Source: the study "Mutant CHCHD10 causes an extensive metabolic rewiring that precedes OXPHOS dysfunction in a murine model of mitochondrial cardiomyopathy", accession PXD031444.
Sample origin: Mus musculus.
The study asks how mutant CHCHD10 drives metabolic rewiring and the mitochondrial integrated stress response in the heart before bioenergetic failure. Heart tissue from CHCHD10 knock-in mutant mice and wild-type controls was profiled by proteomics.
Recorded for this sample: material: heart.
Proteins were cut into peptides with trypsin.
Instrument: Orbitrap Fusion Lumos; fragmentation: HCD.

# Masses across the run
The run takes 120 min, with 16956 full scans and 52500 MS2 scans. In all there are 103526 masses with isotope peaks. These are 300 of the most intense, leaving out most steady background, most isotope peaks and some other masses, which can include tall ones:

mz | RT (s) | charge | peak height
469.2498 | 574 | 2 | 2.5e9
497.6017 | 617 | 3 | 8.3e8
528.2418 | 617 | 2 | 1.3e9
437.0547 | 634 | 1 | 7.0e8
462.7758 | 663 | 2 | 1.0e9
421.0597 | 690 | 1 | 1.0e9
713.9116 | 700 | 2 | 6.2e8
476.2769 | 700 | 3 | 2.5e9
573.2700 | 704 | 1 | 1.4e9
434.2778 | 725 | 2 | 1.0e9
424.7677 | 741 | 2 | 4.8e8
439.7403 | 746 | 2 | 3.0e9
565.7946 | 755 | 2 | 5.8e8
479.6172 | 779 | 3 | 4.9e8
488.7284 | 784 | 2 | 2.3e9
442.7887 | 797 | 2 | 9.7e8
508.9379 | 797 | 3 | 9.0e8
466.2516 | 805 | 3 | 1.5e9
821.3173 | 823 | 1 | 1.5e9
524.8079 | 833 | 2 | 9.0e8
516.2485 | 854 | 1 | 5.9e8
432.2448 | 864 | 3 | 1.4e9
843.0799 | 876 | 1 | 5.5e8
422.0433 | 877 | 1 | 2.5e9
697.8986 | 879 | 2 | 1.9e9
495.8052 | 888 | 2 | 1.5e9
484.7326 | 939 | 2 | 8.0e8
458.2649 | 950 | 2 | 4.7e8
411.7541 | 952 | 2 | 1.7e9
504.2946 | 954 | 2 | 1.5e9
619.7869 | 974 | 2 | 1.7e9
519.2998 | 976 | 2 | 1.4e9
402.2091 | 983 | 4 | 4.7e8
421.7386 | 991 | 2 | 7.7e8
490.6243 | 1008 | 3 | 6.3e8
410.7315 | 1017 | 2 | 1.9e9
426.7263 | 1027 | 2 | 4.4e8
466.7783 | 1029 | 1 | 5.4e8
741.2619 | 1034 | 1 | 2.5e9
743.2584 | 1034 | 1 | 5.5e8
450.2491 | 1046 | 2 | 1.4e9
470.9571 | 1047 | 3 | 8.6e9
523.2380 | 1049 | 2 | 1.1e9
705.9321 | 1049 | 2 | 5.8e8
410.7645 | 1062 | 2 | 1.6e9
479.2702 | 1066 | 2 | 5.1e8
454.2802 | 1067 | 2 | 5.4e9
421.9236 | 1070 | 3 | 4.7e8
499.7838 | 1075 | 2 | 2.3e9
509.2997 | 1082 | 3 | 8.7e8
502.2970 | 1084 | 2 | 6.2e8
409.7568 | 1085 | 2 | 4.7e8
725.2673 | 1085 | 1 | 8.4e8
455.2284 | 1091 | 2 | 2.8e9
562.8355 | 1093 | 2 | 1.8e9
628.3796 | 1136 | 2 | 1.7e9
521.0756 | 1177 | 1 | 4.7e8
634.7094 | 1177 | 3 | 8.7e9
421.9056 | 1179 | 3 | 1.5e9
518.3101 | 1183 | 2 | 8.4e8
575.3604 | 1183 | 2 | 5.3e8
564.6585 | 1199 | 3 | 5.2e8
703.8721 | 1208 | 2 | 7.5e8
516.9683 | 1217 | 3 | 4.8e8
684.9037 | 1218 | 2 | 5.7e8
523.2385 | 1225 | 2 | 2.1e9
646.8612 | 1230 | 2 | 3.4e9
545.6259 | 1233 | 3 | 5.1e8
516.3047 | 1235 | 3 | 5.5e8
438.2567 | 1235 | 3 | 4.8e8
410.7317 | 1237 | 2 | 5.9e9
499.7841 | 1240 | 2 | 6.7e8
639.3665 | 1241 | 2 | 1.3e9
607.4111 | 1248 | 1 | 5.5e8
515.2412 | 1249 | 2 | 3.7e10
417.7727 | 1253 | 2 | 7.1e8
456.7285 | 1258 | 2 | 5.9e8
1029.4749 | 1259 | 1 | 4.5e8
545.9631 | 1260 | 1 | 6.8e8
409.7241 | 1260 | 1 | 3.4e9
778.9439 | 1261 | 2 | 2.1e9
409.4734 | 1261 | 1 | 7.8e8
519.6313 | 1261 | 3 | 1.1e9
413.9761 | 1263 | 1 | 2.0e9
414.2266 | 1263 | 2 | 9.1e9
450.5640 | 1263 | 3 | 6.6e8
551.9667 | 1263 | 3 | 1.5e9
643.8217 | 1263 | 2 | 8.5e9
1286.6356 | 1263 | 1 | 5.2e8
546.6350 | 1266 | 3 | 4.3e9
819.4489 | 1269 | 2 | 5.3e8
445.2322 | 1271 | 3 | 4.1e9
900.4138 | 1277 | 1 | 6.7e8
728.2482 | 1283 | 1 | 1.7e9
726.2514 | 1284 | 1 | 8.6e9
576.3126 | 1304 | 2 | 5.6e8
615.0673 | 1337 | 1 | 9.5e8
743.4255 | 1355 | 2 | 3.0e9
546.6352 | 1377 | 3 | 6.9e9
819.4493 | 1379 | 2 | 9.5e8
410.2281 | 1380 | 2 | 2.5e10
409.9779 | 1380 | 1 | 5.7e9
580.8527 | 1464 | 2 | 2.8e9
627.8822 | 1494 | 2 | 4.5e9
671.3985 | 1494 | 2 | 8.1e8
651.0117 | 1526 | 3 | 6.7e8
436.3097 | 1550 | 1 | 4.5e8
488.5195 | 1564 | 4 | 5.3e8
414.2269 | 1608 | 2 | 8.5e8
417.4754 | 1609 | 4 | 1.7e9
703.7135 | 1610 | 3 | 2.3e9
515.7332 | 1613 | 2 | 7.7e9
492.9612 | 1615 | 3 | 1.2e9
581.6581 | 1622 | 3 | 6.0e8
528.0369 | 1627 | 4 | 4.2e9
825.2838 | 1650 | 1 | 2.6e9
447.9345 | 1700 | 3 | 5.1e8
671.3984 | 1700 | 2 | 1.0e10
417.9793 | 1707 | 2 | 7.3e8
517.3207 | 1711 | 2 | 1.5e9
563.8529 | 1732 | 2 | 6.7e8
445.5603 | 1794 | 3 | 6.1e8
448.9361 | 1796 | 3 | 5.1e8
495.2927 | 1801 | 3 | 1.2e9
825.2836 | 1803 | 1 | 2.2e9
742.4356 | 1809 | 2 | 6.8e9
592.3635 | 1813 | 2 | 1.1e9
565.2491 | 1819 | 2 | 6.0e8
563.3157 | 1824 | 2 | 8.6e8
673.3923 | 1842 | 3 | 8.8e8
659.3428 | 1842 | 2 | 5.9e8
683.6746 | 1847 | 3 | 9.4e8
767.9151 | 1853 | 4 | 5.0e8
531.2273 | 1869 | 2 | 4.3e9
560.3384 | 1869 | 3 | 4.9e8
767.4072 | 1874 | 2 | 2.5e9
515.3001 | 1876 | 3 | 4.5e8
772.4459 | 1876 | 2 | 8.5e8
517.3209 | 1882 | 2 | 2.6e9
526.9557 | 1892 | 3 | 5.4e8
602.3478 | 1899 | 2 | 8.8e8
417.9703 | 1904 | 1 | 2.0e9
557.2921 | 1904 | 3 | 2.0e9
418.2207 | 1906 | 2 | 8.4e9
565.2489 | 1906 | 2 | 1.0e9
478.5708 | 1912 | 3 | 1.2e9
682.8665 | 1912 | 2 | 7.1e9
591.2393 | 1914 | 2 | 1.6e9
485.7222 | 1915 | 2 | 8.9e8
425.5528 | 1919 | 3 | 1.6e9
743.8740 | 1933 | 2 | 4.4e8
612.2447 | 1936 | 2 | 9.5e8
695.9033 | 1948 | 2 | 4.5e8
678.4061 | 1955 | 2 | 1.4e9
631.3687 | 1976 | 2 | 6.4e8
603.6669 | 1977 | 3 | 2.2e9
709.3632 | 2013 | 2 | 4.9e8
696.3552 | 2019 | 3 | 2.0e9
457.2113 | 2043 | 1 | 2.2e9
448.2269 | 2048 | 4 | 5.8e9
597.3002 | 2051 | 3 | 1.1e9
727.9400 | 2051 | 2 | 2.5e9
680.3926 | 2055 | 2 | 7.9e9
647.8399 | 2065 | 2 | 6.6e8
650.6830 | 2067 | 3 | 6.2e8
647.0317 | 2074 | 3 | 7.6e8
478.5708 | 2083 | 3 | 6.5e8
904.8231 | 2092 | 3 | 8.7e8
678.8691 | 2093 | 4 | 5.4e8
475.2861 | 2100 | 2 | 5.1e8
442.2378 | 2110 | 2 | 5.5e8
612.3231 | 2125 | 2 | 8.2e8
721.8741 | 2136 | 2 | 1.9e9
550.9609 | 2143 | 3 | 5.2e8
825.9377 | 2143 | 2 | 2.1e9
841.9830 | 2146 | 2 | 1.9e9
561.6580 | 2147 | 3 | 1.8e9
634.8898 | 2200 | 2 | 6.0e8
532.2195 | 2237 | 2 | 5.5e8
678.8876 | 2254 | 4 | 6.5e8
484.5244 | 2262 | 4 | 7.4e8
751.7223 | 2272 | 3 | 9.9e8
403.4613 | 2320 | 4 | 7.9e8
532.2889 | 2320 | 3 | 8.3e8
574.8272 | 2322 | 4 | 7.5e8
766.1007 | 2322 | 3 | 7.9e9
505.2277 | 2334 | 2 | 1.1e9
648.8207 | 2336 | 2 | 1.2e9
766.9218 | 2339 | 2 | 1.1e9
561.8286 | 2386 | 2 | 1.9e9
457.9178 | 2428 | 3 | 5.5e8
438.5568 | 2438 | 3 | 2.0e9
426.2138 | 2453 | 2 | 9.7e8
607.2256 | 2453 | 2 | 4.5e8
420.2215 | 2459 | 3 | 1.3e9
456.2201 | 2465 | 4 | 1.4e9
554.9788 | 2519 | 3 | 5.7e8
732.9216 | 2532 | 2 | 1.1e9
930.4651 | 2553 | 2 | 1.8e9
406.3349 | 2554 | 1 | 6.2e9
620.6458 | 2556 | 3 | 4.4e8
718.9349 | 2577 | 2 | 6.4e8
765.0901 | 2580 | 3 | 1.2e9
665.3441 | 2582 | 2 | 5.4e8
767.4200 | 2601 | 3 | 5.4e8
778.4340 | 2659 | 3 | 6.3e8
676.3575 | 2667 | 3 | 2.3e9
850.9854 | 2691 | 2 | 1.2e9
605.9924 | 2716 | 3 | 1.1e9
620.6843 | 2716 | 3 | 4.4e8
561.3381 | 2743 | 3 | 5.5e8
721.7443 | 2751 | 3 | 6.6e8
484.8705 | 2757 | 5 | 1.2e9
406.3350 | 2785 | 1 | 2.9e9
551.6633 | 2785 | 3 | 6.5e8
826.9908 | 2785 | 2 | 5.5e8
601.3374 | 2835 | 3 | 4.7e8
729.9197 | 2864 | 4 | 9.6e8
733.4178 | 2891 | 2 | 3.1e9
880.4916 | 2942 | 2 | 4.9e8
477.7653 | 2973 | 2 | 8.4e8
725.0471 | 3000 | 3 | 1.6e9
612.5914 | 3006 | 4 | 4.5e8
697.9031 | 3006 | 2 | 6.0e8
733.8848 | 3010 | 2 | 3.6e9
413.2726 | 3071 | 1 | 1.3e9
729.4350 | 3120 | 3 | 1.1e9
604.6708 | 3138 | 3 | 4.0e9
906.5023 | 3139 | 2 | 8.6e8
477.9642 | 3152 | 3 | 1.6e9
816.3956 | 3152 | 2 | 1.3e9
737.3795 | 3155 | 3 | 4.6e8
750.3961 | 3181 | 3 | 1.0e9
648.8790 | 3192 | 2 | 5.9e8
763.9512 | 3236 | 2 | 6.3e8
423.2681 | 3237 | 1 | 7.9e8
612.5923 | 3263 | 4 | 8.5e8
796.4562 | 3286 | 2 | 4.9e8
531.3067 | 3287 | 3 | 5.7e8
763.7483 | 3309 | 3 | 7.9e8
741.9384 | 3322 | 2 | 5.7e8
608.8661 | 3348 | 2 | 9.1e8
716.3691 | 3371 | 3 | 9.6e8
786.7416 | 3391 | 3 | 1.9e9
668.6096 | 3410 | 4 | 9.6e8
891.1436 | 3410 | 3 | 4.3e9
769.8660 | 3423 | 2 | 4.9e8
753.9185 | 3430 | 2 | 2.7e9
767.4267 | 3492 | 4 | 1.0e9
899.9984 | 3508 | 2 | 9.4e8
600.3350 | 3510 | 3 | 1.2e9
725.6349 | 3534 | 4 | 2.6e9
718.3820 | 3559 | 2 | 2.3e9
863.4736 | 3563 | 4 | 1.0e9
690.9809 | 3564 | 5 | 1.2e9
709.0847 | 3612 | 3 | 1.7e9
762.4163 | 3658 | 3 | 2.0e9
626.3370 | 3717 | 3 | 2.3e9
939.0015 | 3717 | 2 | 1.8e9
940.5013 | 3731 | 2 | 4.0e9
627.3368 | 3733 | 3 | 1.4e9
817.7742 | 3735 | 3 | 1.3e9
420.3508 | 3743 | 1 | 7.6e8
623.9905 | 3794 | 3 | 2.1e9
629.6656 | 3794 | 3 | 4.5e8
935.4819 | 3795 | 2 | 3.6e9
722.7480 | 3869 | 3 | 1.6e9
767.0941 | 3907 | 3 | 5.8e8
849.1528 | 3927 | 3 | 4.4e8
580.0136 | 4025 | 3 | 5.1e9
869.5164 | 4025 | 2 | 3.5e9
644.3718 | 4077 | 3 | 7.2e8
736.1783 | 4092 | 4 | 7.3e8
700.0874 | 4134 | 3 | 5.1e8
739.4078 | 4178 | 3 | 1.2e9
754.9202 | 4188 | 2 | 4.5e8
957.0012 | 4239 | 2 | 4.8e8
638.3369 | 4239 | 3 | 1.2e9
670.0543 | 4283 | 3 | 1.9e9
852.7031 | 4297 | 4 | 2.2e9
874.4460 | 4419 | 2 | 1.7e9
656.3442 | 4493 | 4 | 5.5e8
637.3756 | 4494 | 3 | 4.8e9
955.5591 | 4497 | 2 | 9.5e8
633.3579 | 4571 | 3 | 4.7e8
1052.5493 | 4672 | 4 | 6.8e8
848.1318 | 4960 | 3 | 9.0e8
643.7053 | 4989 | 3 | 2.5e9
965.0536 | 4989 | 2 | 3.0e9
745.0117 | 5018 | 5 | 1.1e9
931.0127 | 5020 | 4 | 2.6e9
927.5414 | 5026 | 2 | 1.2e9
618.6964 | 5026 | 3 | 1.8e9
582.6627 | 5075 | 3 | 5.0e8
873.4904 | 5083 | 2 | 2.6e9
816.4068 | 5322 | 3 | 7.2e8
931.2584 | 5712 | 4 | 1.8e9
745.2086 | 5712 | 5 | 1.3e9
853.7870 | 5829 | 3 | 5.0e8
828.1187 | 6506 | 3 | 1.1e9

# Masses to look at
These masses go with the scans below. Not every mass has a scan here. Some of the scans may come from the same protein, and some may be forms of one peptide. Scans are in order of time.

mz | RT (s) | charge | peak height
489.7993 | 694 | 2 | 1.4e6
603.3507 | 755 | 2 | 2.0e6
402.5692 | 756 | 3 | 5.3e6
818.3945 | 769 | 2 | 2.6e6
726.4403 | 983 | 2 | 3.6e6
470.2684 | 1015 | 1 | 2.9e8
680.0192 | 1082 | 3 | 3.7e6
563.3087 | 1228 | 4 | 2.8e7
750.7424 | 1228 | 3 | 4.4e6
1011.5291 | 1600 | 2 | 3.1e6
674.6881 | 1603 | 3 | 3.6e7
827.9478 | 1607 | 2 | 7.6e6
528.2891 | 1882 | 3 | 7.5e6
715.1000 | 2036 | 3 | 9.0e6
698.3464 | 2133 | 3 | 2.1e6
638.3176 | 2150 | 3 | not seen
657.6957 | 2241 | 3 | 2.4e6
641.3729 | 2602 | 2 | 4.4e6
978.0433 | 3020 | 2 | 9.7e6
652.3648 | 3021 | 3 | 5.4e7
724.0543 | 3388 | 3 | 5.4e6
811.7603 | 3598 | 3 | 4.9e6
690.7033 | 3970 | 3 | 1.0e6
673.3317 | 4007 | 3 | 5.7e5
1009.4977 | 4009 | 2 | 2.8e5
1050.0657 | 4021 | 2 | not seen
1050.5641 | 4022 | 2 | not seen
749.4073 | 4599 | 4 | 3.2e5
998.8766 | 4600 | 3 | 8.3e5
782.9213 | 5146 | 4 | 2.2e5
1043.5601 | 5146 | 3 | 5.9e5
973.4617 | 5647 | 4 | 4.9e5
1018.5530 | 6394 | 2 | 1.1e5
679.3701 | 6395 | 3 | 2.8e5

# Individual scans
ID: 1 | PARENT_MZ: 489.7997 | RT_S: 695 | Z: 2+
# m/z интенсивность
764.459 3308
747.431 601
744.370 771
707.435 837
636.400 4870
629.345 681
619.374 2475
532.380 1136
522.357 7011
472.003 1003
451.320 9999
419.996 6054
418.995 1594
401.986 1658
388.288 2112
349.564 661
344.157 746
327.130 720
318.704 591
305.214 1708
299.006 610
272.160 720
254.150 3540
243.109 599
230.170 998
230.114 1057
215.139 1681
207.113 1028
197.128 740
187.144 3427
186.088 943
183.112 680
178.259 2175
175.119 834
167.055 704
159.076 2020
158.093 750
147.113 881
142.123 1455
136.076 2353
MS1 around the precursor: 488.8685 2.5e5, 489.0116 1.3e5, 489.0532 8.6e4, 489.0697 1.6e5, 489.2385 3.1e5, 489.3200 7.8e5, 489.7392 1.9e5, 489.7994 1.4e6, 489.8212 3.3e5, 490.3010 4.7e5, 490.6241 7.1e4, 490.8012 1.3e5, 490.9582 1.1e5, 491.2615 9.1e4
Candidates, best first:
#1 ITGANAK[TMTpro]: 99%
From: EH domain-containing protein 1 (Ehd1, Q9WVK4) (or a close relative)
Ions assigned:
y1 451.320
y2 522.357
y3 636.400
y4 707.435
y5 764.459
b2 215.139
b3 272.160
y3-NH3 619.374
y5-NH3 747.431
b2-H2O 197.128
b3-H2O 254.150
a2 187.144
int AN-CO 158.093
int TG 159.076
int AN 186.088
int TGA 230.114
int GAN 243.109
int TGAN 344.157
cleaved tag 305.214

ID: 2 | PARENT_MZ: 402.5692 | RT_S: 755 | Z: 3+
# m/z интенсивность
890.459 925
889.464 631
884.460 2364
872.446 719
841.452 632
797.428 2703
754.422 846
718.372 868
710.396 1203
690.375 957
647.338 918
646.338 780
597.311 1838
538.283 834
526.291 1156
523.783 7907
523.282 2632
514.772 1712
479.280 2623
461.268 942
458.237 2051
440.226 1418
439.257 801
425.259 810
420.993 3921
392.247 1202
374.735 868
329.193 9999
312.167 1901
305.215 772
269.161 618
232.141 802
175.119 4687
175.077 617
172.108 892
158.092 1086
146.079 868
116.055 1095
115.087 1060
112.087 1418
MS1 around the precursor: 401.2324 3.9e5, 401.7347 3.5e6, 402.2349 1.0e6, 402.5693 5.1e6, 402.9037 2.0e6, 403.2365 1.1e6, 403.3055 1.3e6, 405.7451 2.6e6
Candidates, best first:
#1 [TMTpro]-SSLREPGR: 99%
From: Plakophilin-2 (Pkp2, Q9CQ73)
Ions assigned:
y1 175.119
y2 232.141
y3 329.193
y4 458.237
b1 392.247
b2 479.280
b4^2 374.735
b5^2 439.257
y1-NH3 158.092
y3-NH3 312.167
y4-H2O 440.226
y5-NH3 597.311
y6-NH3 710.396
y7-NH3 797.428
b2-H2O 461.268
R-NH3 immonium 112.087
cleaved tag 305.215

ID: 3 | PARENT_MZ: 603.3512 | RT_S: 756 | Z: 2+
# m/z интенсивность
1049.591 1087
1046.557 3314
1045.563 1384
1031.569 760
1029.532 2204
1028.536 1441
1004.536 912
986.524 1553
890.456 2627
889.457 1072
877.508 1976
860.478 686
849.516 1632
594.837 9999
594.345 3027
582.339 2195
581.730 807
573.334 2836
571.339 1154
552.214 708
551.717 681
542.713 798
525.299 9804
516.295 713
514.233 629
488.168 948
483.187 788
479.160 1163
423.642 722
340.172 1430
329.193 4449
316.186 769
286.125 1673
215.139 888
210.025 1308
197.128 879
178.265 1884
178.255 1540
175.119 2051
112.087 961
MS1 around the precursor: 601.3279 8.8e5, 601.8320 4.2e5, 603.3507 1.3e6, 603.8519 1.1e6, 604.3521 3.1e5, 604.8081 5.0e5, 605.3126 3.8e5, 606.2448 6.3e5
Candidates, best first:
#1 [TMTpro]-SSLREPGR: 75%
From: Plakophilin-2 (Pkp2, Q9CQ73), if the peptide is right
Ions assigned:
y1 175.119
y3 329.193
b5 877.508
b7^2 516.295
b5-NH3 860.478
a5 849.516
parent-H2O^2 594.345
parent-NH3^2 594.837
R-NH3 immonium 112.087

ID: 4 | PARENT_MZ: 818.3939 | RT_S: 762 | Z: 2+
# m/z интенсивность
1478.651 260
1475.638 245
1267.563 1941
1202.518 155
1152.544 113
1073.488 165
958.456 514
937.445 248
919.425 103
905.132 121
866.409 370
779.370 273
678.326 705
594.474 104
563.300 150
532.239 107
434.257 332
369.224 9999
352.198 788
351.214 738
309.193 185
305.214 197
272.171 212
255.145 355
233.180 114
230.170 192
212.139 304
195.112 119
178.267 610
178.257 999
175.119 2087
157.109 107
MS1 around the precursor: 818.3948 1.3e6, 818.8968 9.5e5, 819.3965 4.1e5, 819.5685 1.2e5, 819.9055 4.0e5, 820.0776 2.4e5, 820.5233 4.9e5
Candidates, best first:
#1 [TMTpro]-EEDTSAGTGDPPR: 99%
From: Ubiquitin carboxyl-terminal hydrolase 5 (Usp5, P56399)
Ions assigned:
y1 175.119
y2 272.171
y3 369.224
y10 958.456
y11 1073.488
y12 1202.518
b1 434.257
b2 563.300
b3 678.326
b4 779.370
b5 866.409
b6 937.445
b9 1152.544
b10 1267.563
y1-H2O 157.109
y2-NH3 255.145
y3-H2O 351.214
y3-NH3 352.198
b6-H2O 919.425
int PP 195.112
cleaved tag 305.214

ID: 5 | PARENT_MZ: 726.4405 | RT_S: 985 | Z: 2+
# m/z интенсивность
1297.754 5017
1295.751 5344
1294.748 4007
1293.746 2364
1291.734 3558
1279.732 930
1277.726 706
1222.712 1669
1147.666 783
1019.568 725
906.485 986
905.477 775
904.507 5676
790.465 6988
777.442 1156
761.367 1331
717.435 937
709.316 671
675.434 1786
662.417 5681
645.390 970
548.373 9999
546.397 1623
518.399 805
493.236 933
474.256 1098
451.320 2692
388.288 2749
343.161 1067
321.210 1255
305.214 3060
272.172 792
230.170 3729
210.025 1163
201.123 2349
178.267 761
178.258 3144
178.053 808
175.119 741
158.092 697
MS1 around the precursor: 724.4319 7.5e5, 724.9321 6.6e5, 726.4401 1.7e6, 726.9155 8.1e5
Candidates, best first:
#1 K[TMTpro]LEDNPK[TMTpro]: 75%
#2 [TMTpro]-KLEDNPK[TMTpro]: 15%
The doubt is over which residue is modified.
From: Elongation factor 1-alpha 2 (Eef1a2, P62631)
Ions assigned (best match):
y1 451.320
y2 548.373
y3 662.417
y4 777.442
y5 906.485
y6 1019.568
b2 546.397
b3 675.434
b4 790.465
b5 904.507
y3-NH3 645.390
a2 518.399
parent-H2O^2 717.435
cleaved tag 305.214

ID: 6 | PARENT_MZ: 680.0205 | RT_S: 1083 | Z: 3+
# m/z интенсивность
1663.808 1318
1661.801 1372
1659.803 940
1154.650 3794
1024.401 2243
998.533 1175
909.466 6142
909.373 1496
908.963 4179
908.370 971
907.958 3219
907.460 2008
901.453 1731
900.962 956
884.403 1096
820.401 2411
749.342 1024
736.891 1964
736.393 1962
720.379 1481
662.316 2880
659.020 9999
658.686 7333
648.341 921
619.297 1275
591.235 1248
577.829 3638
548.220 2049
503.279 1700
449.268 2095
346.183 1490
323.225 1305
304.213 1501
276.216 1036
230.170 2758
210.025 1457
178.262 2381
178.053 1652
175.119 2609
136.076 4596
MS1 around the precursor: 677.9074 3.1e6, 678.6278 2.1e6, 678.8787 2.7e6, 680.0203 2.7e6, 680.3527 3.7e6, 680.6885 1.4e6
Candidates, best first:
#1 [TMTpro]-M[Oxidation]DSTEPAYSEK[TMTpro]R: 90%
From: Elongation factor 1-alpha 2 (Eef1a2, P62631)
Ions assigned:
y1 175.119
y2^2 304.213
y7 1154.650
y7^2 577.829
y10^2 736.393
b5 884.403
b2-CH4SO 503.279
b5-CH4SO 820.401
parent-CH4SO^3 658.686
Y immonium 136.076
parent-CH4SO^3+i 659.020
y10^2+i 736.891

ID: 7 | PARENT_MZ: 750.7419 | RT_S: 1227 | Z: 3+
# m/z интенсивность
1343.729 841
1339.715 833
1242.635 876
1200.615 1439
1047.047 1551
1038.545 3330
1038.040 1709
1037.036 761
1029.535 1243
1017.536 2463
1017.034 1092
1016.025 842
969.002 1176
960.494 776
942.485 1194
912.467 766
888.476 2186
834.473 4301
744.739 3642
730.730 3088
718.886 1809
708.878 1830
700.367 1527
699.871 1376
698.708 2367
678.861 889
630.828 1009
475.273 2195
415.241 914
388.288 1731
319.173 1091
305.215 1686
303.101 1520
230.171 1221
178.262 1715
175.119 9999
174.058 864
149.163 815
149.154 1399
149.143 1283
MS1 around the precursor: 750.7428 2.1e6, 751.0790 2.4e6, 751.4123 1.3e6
Candidates, best first:
#1 [Acetyl]-MEVK[TMTpro]PPPGRPQPDSGRR: 90%
From: Heterogeneous nuclear ribonucleoprotein A3 (Hnrnpa3, Q8BG05)
Ions assigned:
y1 175.119
y4 475.273
y8 912.467
y13^2 708.878
b1 174.058
b2 303.101
b4 834.473
b13^2 888.476
b15^2 960.494
b16^2 1038.545
y13-H2O^2 699.871
y13-NH3^2 700.367
parent-H2O^3 744.739
cleaved tag 305.215

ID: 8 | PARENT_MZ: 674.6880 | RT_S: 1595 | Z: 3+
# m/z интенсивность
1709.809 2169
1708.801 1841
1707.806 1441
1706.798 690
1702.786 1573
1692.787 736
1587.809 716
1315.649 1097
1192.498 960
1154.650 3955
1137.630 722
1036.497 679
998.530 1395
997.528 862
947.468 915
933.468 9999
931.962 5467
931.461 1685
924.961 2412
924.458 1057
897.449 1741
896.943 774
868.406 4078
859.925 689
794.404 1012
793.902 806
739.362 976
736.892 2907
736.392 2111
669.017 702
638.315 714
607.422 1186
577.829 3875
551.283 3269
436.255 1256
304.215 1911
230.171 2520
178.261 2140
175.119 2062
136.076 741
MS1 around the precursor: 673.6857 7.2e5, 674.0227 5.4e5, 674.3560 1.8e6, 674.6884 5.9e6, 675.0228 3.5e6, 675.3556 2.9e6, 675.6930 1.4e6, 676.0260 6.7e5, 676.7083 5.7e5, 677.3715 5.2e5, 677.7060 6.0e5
Relative to scan 6, this peptide measures about 16.00 Da lighter. Recurring here: that scan's y1, y2^2, y7, y7^2 and y10^2. Shifted by that mass: scan 6's b5 to 868.406.
Candidates, best first:
#1 [TMTpro]-MDSTEPAYSEK[TMTpro]R: 99%
From: Elongation factor 1-alpha 2 (Eef1a2, P62631)
Ions assigned:
y1 175.119
y2 607.422
y2^2 304.215
y7 1154.650
y7^2 577.829
y10^2 736.392
y11^2 793.902
b1 436.255
b2 551.283
b3 638.315
b4 739.362
b5 868.406
b7 1036.497
y7-NH3 1137.630
parent-NH3^3 669.017
Y immonium 136.076
y10^2+i 736.892
y11^2+i 794.404

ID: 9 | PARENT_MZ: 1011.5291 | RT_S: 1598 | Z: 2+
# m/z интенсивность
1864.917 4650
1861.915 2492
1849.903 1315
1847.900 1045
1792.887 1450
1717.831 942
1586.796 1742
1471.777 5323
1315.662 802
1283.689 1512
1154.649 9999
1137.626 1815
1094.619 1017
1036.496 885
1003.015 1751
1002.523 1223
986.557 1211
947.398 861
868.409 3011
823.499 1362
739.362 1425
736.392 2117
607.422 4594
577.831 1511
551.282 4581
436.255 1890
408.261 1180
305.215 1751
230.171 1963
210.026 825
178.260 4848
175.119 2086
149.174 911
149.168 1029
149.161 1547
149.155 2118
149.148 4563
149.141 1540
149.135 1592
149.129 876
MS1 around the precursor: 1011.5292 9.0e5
Same neutral mass as scan 8, at another charge and at about the same time. Recurring here: that scan's b4, b5, b7, y1, y2, y7, y7^2 and y10^2.
Candidates, best first:
#1 [TMTpro]-MDSTEPAYSEK[TMTpro]R: 99%
From: Elongation factor 1-alpha 2 (Eef1a2, P62631)
Ions assigned:
y1 175.119
y2 607.422
y4 823.499
y5 986.557
y7 1154.649
y7^2 577.831
y8 1283.689
y10 1471.777
y10^2 736.392
y11 1586.796
b1 436.255
b2 551.282
b4 739.362
b5 868.409
b7 1036.496
y7-NH3 1137.626
a1 408.261
parent-H2O^2 1002.523
parent-NH3^2 1003.015
cleaved tag 305.215

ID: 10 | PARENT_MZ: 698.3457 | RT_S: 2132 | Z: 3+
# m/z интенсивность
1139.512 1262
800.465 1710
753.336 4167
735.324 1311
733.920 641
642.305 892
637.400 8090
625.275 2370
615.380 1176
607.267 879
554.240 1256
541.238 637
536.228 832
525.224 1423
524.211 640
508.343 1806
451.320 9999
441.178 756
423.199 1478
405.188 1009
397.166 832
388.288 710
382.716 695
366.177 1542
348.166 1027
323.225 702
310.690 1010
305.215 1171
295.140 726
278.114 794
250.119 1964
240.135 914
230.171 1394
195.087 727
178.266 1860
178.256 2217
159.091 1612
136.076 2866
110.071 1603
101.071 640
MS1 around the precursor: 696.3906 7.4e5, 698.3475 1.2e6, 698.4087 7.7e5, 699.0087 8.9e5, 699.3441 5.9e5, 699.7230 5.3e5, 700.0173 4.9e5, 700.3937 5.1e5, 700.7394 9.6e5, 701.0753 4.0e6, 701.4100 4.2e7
Candidates, best first:
#1 EVHGMAQPSQNNYWK[TMTpro]: 99%
From: Stromal cell-derived factor 2 (Sdf2, Q9DCT5)
Ions assigned:
y1 451.320
y2 637.400
y3 800.465
b3 366.177
b4 423.199
b5 554.240
b6 625.275
b7 753.336
y2-NH3^2 310.690
b3-H2O 348.166
b4-H2O 405.188
b5-H2O 536.228
b6-H2O 607.267
b7-H2O 735.324
int HG 195.087
int NY-CO 250.119
int NY 278.114
int HGMA 397.166
int PSQNN 541.238
Q immonium 101.071
H immonium 110.071
Y immonium 136.076
W immonium 159.091
cleaved tag 305.215

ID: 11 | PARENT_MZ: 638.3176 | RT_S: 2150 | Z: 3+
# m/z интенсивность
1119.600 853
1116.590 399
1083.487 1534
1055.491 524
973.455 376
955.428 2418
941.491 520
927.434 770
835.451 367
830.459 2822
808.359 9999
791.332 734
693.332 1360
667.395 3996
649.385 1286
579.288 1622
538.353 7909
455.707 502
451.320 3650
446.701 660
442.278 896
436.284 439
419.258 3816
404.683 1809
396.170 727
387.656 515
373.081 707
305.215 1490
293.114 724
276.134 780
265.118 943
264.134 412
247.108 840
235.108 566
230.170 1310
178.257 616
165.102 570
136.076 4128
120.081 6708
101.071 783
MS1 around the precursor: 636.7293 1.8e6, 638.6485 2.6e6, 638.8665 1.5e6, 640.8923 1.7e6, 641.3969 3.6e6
Candidates, best first:
#1 [TMTpro]-NC[Carbamidomethyl]NDFQYESK[TMTpro]: 99%
From: 14-3-3 protein eta (Ywhah, P68510)
Ions assigned:
y1 451.320
y2 538.353
y3 667.395
y4 830.459
b1 419.258
b2 579.288
b3 693.332
b4 808.359
b5 955.428
b6 1083.487
y3-H2O 649.385
y5-NH3 941.491
b4-NH3 791.332
a5 927.434
a6 1055.491
int YE-CO 265.118
int FQ 276.134
int YE 293.114
Q immonium 101.071
F immonium 120.081
Y immonium 136.076
cleaved tag 305.215

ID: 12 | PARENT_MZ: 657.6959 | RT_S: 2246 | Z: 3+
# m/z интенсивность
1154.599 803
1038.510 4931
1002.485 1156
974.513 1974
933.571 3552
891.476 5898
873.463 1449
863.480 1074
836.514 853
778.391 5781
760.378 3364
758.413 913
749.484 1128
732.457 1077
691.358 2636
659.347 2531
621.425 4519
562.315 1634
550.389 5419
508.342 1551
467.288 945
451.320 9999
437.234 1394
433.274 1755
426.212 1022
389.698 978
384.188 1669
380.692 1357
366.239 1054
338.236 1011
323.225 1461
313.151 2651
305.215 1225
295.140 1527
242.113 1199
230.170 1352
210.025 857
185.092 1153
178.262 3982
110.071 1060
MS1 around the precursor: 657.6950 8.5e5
Candidates, best first:
#1 [TMTpro]-QEESLM[Oxidation]PSQAVK[TMTpro]: 99%
From: EH domain-containing protein 1 (Ehd1, Q9WVK4)
Ions assigned:
y1 451.320
y2 550.389
y3 621.425
y4 749.484
y5 836.514
y6 933.571
y6^2 467.288
b1 433.274
b2 562.315
b3 691.358
b4 778.391
b5 891.476
b6 1038.510
y4-NH3 732.457
b4-H2O 760.378
b5-H2O 873.463
b6-CH4SO 974.513
a5 863.480
int PS 185.092
int PSQ-H2O 295.140
int PSQ 313.151
int PSQA 384.188
cleaved tag 305.215

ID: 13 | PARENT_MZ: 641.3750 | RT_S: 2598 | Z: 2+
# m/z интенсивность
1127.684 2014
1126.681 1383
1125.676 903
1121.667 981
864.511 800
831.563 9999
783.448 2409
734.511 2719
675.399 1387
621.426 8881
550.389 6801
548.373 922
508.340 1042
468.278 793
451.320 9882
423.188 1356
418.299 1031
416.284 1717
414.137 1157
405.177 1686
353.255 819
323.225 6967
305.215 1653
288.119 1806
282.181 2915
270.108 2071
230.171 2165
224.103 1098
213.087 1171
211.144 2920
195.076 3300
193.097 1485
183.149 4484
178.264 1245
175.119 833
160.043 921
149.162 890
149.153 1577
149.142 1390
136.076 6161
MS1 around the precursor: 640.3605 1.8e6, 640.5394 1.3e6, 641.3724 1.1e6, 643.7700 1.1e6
Candidates, best first:
#1 ETGYPLAVK[TMTpro]: 99%
From: Ubiquitin carboxyl-terminal hydrolase 5 (Usp5, P56399)
Ions assigned:
y1 451.320
y2 550.389
y3 621.426
y4 734.511
y5 831.563
y5^2 416.284
b3 288.119
b2-H2O 213.087
b3-H2O 270.108
int PL-CO 183.149
int PL 211.144
int PLA 282.181
Y immonium 136.076
cleaved tag 305.215

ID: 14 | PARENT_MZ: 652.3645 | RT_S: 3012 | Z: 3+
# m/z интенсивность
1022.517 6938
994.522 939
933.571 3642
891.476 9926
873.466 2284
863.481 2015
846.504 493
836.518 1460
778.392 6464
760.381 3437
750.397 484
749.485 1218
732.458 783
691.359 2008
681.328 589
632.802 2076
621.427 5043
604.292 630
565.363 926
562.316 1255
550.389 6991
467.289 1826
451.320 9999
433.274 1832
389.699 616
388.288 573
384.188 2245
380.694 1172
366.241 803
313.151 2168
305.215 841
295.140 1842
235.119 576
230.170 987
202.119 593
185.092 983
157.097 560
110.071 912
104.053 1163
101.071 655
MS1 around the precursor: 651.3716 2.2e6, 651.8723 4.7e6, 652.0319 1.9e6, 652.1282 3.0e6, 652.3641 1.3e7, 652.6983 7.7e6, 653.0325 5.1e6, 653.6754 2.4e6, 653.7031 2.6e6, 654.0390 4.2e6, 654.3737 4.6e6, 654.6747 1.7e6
Against scan 12, this peptide measures about 15.99 Da lighter. Recurring here: that scan's b5, y1, y2, y3, y4, y5, y6 and y6^2. Moved by the same mass: that scan's b6 to 1022.517.
Candidates, best first:
#1 [TMTpro]-QEESLMPSQAVK[TMTpro]: 99%
From: EH domain-containing protein 1 (Ehd1, Q9WVK4)
Ions assigned:
y1 451.320
y2 550.389
y3 621.427
y4 749.485
y5 836.518
y6 933.571
y6^2 467.289
b1 433.274
b2 562.316
b3 691.359
b4 778.392
b5 891.476
b6 1022.517
y4-NH3 732.458
b4-H2O 760.381
b5-H2O 873.466
a4 750.397
a5 863.481
a6 994.522
int PS-CO 157.097
int PS 185.092
int PSQ-H2O 295.140
int PSQ 313.151
int PSQA 384.188
Q immonium 101.071
M immonium 104.053
cleaved tag 305.215

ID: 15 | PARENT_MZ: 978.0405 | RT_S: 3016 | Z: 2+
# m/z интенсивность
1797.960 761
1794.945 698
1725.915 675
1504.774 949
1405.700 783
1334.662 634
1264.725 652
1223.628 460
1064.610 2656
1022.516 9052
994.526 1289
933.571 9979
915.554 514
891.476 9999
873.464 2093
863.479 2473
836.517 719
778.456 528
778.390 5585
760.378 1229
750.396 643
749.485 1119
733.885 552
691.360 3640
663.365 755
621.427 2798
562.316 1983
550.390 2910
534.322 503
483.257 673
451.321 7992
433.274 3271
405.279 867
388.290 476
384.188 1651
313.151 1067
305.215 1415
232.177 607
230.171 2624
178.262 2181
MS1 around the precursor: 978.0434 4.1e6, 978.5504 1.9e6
The same neutral mass as scan 14, in a different charge state and at about the same time. Shared peaks include that scan's b5, b6, y1, y2, y3, y4, y5 and y6.
Candidates, best first:
#1 [TMTpro]-QEESLMPSQAVK[TMTpro]: 99%
From: EH domain-containing protein 1 (Ehd1, Q9WVK4)
Ions assigned:
y1 451.321
y2 550.390
y3 621.427
y4 749.485
y5 836.517
y6 933.571
y7 1064.610
y9 1264.725
b1 433.274
b2 562.316
b3 691.360
b4 778.390
b5 891.476
b6 1022.516
b9 1334.662
b10 1405.700
b11 1504.774
y6-H2O 915.554
b4-H2O 760.378
b5-H2O 873.464
a1 405.279
a2 534.322
a3 663.365
a4 750.396
a5 863.479
a6 994.526
int PSQ 313.151
int PSQA 384.188
int PSQAV 483.257
cleaved tag 305.215

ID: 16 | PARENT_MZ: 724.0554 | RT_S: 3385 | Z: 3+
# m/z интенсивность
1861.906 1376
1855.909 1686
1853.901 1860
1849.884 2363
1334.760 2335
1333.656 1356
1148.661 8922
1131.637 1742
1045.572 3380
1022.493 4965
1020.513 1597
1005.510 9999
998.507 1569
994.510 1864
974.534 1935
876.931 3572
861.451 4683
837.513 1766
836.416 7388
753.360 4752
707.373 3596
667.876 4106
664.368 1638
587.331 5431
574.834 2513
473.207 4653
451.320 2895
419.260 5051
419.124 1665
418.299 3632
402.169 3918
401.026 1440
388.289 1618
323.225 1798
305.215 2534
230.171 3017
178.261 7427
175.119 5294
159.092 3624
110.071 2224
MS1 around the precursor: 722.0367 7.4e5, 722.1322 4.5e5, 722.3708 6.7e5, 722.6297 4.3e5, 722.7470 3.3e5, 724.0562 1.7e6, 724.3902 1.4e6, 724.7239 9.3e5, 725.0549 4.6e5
Candidates, best first:
#1 [TMTpro]-LC[Carbamidomethyl]EEWPVDETK[TMTpro]R: 99%
From: Ubiquinol-cytochrome c reductase complex assembly factor 2 (Uqcc2, Q9CQY6)
Ions assigned:
y1 175.119
y4 837.513
y4^2 419.260
y7 1148.661
y7^2 574.834
y8^2 667.876
y11^2 876.931
b1 418.299
b3 707.373
b4 836.416
b5 1022.493
b8 1333.656
y7-NH3 1131.637
int C[Carbamidomethyl]EE 419.124
W immonium 159.092
cleaved tag 305.215

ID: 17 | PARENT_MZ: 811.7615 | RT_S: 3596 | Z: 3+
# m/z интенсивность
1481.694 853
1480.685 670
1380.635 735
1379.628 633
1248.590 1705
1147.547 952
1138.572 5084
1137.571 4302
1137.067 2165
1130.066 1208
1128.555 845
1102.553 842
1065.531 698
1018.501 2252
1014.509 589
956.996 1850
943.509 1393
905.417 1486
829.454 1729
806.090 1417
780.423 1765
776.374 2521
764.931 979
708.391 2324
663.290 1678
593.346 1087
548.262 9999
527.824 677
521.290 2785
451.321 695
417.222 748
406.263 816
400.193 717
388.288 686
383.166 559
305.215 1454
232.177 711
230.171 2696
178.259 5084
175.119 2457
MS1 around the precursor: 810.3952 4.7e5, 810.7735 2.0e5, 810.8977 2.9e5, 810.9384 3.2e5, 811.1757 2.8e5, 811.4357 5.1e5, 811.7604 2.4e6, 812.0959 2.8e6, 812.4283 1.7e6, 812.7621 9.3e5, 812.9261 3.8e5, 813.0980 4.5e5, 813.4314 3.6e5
Candidates, best first:
#1 [TMTpro]-TDK[TMTpro]TMTELEIDMNQR: 99%
From: Ubiquitin carboxyl-terminal hydrolase 5 (Usp5, P56399)
Ions assigned:
y1 175.119
y3 417.222
y4 548.262
y5 663.290
y6 776.374
y7 905.417
y8 1018.501
y9 1147.547
y10 1248.590
y11 1379.628
y12 1480.685
y13^2 956.996
y14^2 1014.509
b1 406.263
b2 521.290
b4^2 527.824
b5^2 593.346
b7^2 708.391
b8^2 764.931
b9^2 829.454
b11^2 943.509
y3-NH3 400.193
parent-NH3^3 806.090
int DK[TMTpro]TM 780.423
cleaved tag 305.215
y11+i 1380.635
y12+i 1481.694

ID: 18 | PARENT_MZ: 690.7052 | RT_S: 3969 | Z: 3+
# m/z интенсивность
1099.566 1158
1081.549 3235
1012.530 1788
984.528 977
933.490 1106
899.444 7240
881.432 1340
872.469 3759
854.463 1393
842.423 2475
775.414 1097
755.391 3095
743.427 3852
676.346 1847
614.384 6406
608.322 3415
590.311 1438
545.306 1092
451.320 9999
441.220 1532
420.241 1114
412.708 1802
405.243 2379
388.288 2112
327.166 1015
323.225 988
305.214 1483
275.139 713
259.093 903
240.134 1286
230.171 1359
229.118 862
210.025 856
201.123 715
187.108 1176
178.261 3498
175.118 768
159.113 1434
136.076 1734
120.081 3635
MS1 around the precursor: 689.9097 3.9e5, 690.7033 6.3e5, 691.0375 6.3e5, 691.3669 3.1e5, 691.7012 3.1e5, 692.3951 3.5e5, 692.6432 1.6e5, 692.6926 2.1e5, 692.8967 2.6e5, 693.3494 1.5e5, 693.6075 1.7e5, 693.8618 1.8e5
Candidates, best first:
#1 [TMTpro]-DTSFSGLSVEEYK[TMTpro]: 99%
From: Ubiquinol-cytochrome c reductase complex assembly factor 2 (Uqcc2, Q9CQY6)
Ions assigned:
y1 451.320
y2 614.384
y3 743.427
y4 872.469
y11^2 775.414
b1 420.241
b3 608.322
b4 755.391
b5 842.423
b6 899.444
b7 1012.530
b8 1099.566
y4-H2O 854.463
b3-H2O 590.311
b6-H2O 881.432
b8-H2O 1081.549
a7 984.528
int SV-CO 159.113
int SV 187.108
int LS 201.123
int VE 229.118
int EE 259.093
F immonium 120.081
Y immonium 136.076
cleaved tag 305.214

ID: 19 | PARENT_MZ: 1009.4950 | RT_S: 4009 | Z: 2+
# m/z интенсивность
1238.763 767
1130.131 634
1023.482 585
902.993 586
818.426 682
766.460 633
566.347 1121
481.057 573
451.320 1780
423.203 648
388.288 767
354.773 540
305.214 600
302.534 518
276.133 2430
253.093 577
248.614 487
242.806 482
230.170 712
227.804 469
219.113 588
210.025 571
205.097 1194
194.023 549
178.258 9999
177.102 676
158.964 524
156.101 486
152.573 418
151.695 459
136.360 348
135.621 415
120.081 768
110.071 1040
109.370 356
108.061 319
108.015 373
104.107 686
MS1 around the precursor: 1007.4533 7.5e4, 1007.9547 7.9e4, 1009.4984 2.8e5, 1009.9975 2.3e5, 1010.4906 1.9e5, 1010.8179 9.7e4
Candidates, best first:
#1 GFAFVTFDDHDTVDK[TMTpro]: 90%
From: Heterogeneous nuclear ribonucleoprotein A3 (Hnrnpa3, Q8BG05)
Ions assigned:
y1 451.320
y2 566.347
y4 766.460
b2 205.097
b3 276.133
b4 423.203
a2 177.102
H immonium 110.071
F immonium 120.081
cleaved tag 305.214

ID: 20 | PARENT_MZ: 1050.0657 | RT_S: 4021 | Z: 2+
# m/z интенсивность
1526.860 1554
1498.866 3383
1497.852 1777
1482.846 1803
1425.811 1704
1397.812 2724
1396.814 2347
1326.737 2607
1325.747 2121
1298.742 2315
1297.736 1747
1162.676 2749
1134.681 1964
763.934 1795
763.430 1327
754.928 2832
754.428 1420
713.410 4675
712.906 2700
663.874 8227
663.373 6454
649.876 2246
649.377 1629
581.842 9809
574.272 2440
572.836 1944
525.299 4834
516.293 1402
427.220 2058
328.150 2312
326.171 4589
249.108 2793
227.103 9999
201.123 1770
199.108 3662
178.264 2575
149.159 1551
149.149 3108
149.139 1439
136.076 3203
Candidates, best first:
#1 [TMTpro]-RGSETLTLYVTPEVTE: 90%
From: Serine protease HTRA2, mitochondrial (Htra2, Q9JIY5)
Ions assigned:
y2 249.108
y5 574.272
b8 1162.676
b8^2 581.842
b9 1325.747
b9^2 663.373
b10^2 712.906
b11^2 763.430
b8-H2O^2 572.836
b11-H2O^2 754.428
a8 1134.681
a9 1297.736
int PEV 326.171
int TPE 328.150
int VTPE 427.220
Y immonium 136.076
b9^2+i 663.874
b10^2+i 713.410
b11^2+i 763.934
a9+i 1298.742

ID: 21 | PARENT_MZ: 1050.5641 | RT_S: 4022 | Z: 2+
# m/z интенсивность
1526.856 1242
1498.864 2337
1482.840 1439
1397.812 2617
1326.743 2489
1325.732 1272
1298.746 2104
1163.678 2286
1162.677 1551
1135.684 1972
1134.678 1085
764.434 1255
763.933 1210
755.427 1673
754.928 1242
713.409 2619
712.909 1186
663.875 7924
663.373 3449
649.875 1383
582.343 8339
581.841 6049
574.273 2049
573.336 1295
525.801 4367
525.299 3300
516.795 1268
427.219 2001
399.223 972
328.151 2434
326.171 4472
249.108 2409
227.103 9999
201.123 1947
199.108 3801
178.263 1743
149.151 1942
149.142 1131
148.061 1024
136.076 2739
Candidates, best first:
#1 [TMTpro]-RGSETLTLYVTPEVTE as its M+1 isotope: 80%
From: Serine protease HTRA2, mitochondrial (Htra2, Q9JIY5), if the peptide is right
Ions assigned:
y1 148.061
y2 249.108
y5 574.273
b8 1162.677
b8^2 581.841
b9 1325.732
b9^2 663.373
b10^2 712.909
a8 1134.678
int PEV 326.171
int TPE 328.151
int VTPE 427.219
Y immonium 136.076
b8^2+i 582.343
b9^2+i 663.875
b10^2+i 713.409
a8+i 1135.684
b8+i 1163.678
b9+i 1326.743

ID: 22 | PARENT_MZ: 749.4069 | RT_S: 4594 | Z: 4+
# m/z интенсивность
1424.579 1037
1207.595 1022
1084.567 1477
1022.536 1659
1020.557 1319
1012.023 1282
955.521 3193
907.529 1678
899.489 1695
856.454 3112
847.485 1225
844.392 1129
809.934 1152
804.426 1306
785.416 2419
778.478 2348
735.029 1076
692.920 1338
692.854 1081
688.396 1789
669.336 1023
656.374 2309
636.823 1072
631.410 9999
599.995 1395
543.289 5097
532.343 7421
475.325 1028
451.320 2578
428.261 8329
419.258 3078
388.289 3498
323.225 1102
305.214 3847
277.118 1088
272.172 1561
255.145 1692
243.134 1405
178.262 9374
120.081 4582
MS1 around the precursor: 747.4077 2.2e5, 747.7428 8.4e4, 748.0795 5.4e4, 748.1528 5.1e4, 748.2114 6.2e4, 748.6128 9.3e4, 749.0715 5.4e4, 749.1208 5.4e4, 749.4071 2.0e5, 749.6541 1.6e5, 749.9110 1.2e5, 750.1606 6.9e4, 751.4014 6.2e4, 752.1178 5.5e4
Candidates, best first:
#1 [TMTpro]-NLVFEDNDNK[TMTpro]LEVAELN[Deamidated]GVPR: 99%
From: Plakophilin-2 (Pkp2, Q9CQ73)
Ions assigned:
y2 272.172
y4 428.261
y5 543.289
y6 656.374
y7 785.416
y8 856.454
y9 955.521
y10 1084.567
b1 419.258
b2 532.343
b3 631.410
b4 778.478
b5 907.529
b10^2 899.489
b12^2 1020.557
y2-NH3 255.145
int LE 243.134
int FE 277.118
F immonium 120.081
cleaved tag 305.214

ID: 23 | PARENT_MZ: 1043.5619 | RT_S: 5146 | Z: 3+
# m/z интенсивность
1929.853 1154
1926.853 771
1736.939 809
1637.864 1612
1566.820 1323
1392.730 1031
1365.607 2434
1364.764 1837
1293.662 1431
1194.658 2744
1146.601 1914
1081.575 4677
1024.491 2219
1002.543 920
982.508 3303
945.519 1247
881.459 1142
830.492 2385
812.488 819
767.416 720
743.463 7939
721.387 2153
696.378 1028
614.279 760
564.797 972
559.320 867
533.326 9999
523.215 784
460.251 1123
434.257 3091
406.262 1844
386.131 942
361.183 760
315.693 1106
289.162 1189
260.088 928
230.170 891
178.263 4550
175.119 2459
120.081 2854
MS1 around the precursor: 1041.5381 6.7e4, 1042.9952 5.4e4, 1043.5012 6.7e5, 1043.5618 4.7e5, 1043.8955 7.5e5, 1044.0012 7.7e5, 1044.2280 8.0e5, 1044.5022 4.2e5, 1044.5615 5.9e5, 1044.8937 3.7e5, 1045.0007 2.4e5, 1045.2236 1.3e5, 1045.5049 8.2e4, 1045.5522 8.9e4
Candidates, best first:
#1 [TMTpro]-EVPISN[Deamidated]GSGFVVASDGLIVTNAHVVADR: 99%
From: Serine protease HTRA2, mitochondrial (Htra2, Q9JIY5)
Ions assigned:
y1 175.119
y3 361.183
y4 460.251
y5 559.320
y6 696.378
y7 767.416
y8 881.459
y9 982.508
y10 1081.575
y11 1194.658
y13 1364.764
y15 1566.820
y16 1637.864
y17 1736.939
b1 434.257
b2 533.326
b4 743.463
b5 830.492
b6 945.519
b7 1002.543
b9 1146.601
b10 1293.662
b11 1392.730
b5-H2O 812.488
a1 406.262
int SN[Deamidated]G 260.088
F immonium 120.081

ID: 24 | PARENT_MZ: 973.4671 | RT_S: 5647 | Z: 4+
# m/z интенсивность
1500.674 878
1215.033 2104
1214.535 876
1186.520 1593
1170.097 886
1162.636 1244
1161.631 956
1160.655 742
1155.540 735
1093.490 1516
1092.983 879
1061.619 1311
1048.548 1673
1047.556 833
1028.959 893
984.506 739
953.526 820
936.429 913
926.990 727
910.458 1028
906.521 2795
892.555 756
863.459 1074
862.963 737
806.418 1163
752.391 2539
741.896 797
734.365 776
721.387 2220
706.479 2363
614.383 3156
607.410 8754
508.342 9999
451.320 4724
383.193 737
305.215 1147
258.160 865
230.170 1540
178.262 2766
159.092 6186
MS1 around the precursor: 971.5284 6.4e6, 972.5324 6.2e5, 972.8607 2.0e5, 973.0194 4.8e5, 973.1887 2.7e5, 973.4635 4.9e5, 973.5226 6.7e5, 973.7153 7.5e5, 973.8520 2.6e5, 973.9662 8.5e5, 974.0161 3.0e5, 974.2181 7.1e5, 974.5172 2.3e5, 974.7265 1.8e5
Candidates, best first:
#1 [TMTpro]-GGAFDGTMNGPFGHGYGEGAGEGIDDVEWVVGK[TMTpro]: 90%
From: EH domain-containing protein 1 (Ehd1, Q9WVK4)
Ions assigned:
y1 451.320
y2 508.342
y3 607.410
y4 706.479
y5 892.555
b5 752.391
b7 910.458
b9 1155.540
b18^2 1028.959
b20^2 1092.983
b23^2 1214.535
W immonium 159.092
cleaved tag 305.215
b20^2+i 1093.490
b23^2+i 1215.033

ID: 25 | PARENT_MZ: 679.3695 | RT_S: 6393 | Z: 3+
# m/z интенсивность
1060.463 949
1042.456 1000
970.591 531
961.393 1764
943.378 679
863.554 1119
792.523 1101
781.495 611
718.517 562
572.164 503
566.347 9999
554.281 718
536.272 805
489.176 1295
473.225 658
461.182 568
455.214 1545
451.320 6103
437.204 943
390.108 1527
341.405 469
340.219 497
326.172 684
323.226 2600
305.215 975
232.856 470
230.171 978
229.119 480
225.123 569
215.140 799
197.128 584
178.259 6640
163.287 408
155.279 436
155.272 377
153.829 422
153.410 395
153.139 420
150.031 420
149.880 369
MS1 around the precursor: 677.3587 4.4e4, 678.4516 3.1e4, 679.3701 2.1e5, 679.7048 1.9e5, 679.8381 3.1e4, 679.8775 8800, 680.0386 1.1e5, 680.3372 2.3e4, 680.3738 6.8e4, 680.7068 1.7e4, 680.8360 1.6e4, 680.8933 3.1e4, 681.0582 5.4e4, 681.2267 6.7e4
Candidates, best first:
#1 ELETVC[Carbamidomethyl]NDVLALLDK[TMTpro]: 99%
From: 14-3-3 protein eta (Ywhah, P68510)
Ions assigned:
y1 451.320
y2 566.347
y3^2 340.219
y4 792.523
y5 863.554
b4 473.225
b8 961.393
b9 1060.463
b2-H2O 225.123
b4-H2O 455.214
b5-H2O 554.281
b8-H2O 943.378
b9-H2O 1042.456
a2 215.140
int LD 229.119
int C[Carbamidomethyl]ND 390.108
int VC[Carbamidomethyl]ND 489.176
cleaved tag 305.215

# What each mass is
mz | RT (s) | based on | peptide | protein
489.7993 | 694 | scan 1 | ITGANAK[TMTpro] | Ehd1 (or a close relative)
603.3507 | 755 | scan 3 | [TMTpro]-SSLREPGR (uncertain) | Pkp2, if the peptide is right
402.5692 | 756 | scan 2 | [TMTpro]-SSLREPGR | Pkp2
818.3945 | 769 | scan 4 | [TMTpro]-EEDTSAGTGDPPR | Usp5
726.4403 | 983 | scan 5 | K[TMTpro]LEDNPK[TMTpro] (site uncertain) | Eef1a2
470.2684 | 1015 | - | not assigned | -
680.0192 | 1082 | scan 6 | [TMTpro]-M[Oxidation]DSTEPAYSEK[TMTpro]R | Eef1a2
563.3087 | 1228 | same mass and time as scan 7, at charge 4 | [Acetyl]-MEVK[TMTpro]PPPGRPQPDSGRR | Hnrnpa3
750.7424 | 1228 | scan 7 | [Acetyl]-MEVK[TMTpro]PPPGRPQPDSGRR | Hnrnpa3
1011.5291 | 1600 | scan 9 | [TMTpro]-MDSTEPAYSEK[TMTpro]R | Eef1a2
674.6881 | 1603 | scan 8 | [TMTpro]-MDSTEPAYSEK[TMTpro]R | Eef1a2
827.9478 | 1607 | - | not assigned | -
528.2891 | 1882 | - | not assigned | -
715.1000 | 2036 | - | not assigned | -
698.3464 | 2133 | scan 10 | EVHGMAQPSQNNYWK[TMTpro] | Sdf2
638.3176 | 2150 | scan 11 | [TMTpro]-NC[Carbamidomethyl]NDFQYESK[TMTpro] | Ywhah
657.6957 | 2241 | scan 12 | [TMTpro]-QEESLM[Oxidation]PSQAVK[TMTpro] | Ehd1
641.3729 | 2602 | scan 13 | ETGYPLAVK[TMTpro] | Usp5
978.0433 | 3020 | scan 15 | [TMTpro]-QEESLMPSQAVK[TMTpro] | Ehd1
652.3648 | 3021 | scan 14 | [TMTpro]-QEESLMPSQAVK[TMTpro] | Ehd1
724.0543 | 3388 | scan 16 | [TMTpro]-LC[Carbamidomethyl]EEWPVDETK[TMTpro]R | Uqcc2
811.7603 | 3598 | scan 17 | [TMTpro]-TDK[TMTpro]TMTELEIDMNQR | Usp5
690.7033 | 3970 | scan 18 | [TMTpro]-DTSFSGLSVEEYK[TMTpro] | Uqcc2
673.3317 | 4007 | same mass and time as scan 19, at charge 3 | GFAFVTFDDHDTVDK[TMTpro] | Hnrnpa3
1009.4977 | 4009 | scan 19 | GFAFVTFDDHDTVDK[TMTpro] | Hnrnpa3
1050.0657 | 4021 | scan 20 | [TMTpro]-RGSETLTLYVTPEVTE | Htra2
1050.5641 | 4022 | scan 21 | [TMTpro]-RGSETLTLYVTPEVTE as its M+1 isotope (uncertain) | Htra2, if the peptide is right
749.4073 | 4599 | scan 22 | [TMTpro]-NLVFEDNDNK[TMTpro]LEVAELN[Deamidated]GVPR | Pkp2
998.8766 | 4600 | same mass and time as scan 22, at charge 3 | [TMTpro]-NLVFEDNDNK[TMTpro]LEVAELN[Deamidated]GVPR | Pkp2
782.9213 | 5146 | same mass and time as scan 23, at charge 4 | [TMTpro]-EVPISN[Deamidated]GSGFVVASDGLIVTNAHVVADR | Htra2
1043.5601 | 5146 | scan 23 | [TMTpro]-EVPISN[Deamidated]GSGFVVASDGLIVTNAHVVADR | Htra2
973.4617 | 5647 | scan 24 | [TMTpro]-GGAFDGTMNGPFGHGYGEGAGEGIDDVEWVVGK[TMTpro] | Ehd1
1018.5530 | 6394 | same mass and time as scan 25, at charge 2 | ELETVC[Carbamidomethyl]NDVLALLDK[TMTpro] | Ywhah
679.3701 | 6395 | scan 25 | ELETVC[Carbamidomethyl]NDVLALLDK[TMTpro] | Ywhah

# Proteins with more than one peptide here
- Scans 1, 12, 14, 15 and 24: 3 peptides of EH domain-containing protein 1 (Ehd1, Q9WVK4). These scans cover residues 399-443 and 462-468 of its 534 residues. 1 of the peptides could also come from a close relative.
- Scans 2 and 22: 2 peptides of Plakophilin-2 (Pkp2, Q9CQ73). These scans cover residues 268-275 and 379-399 of its 795 residues. Scan 3 may belong here too.
- Scans 4, 13 and 17: 3 peptides of Ubiquitin carboxyl-terminal hydrolase 5 (Usp5, P56399). These scans cover residues 81-93, 239-247 and 289-303 of its 858 residues.
- Scans 5, 6, 8 and 9: 2 peptides of Elongation factor 1-alpha 2 (Eef1a2, P62631). These scans cover residues 155-166 and 386-392 of its 463 residues.
- Scans 7 and 19: 2 peptides of Heterogeneous nuclear ribonucleoprotein A3 (Hnrnpa3, Q8BG05). These scans cover residues 1-17 and 168-182 of its 379 residues.
- Scans 11 and 25: 2 peptides of 14-3-3 protein eta (Ywhah, P68510). These scans cover residues 92-106 and 111-120 of its 246 residues.
- Scans 16 and 18: 2 peptides of Ubiquinol-cytochrome c reductase complex assembly factor 2 (Uqcc2, Q9CQY6). These scans cover residues 12-23 and 77-89 of its 136 residues.
- Scans 20 and 23: 2 peptides of Serine protease HTRA2, mitochondrial (Htra2, Q9JIY5). These scans cover residues 176-203 and 443-458 of its 458 residues. Scan 21 may belong here too.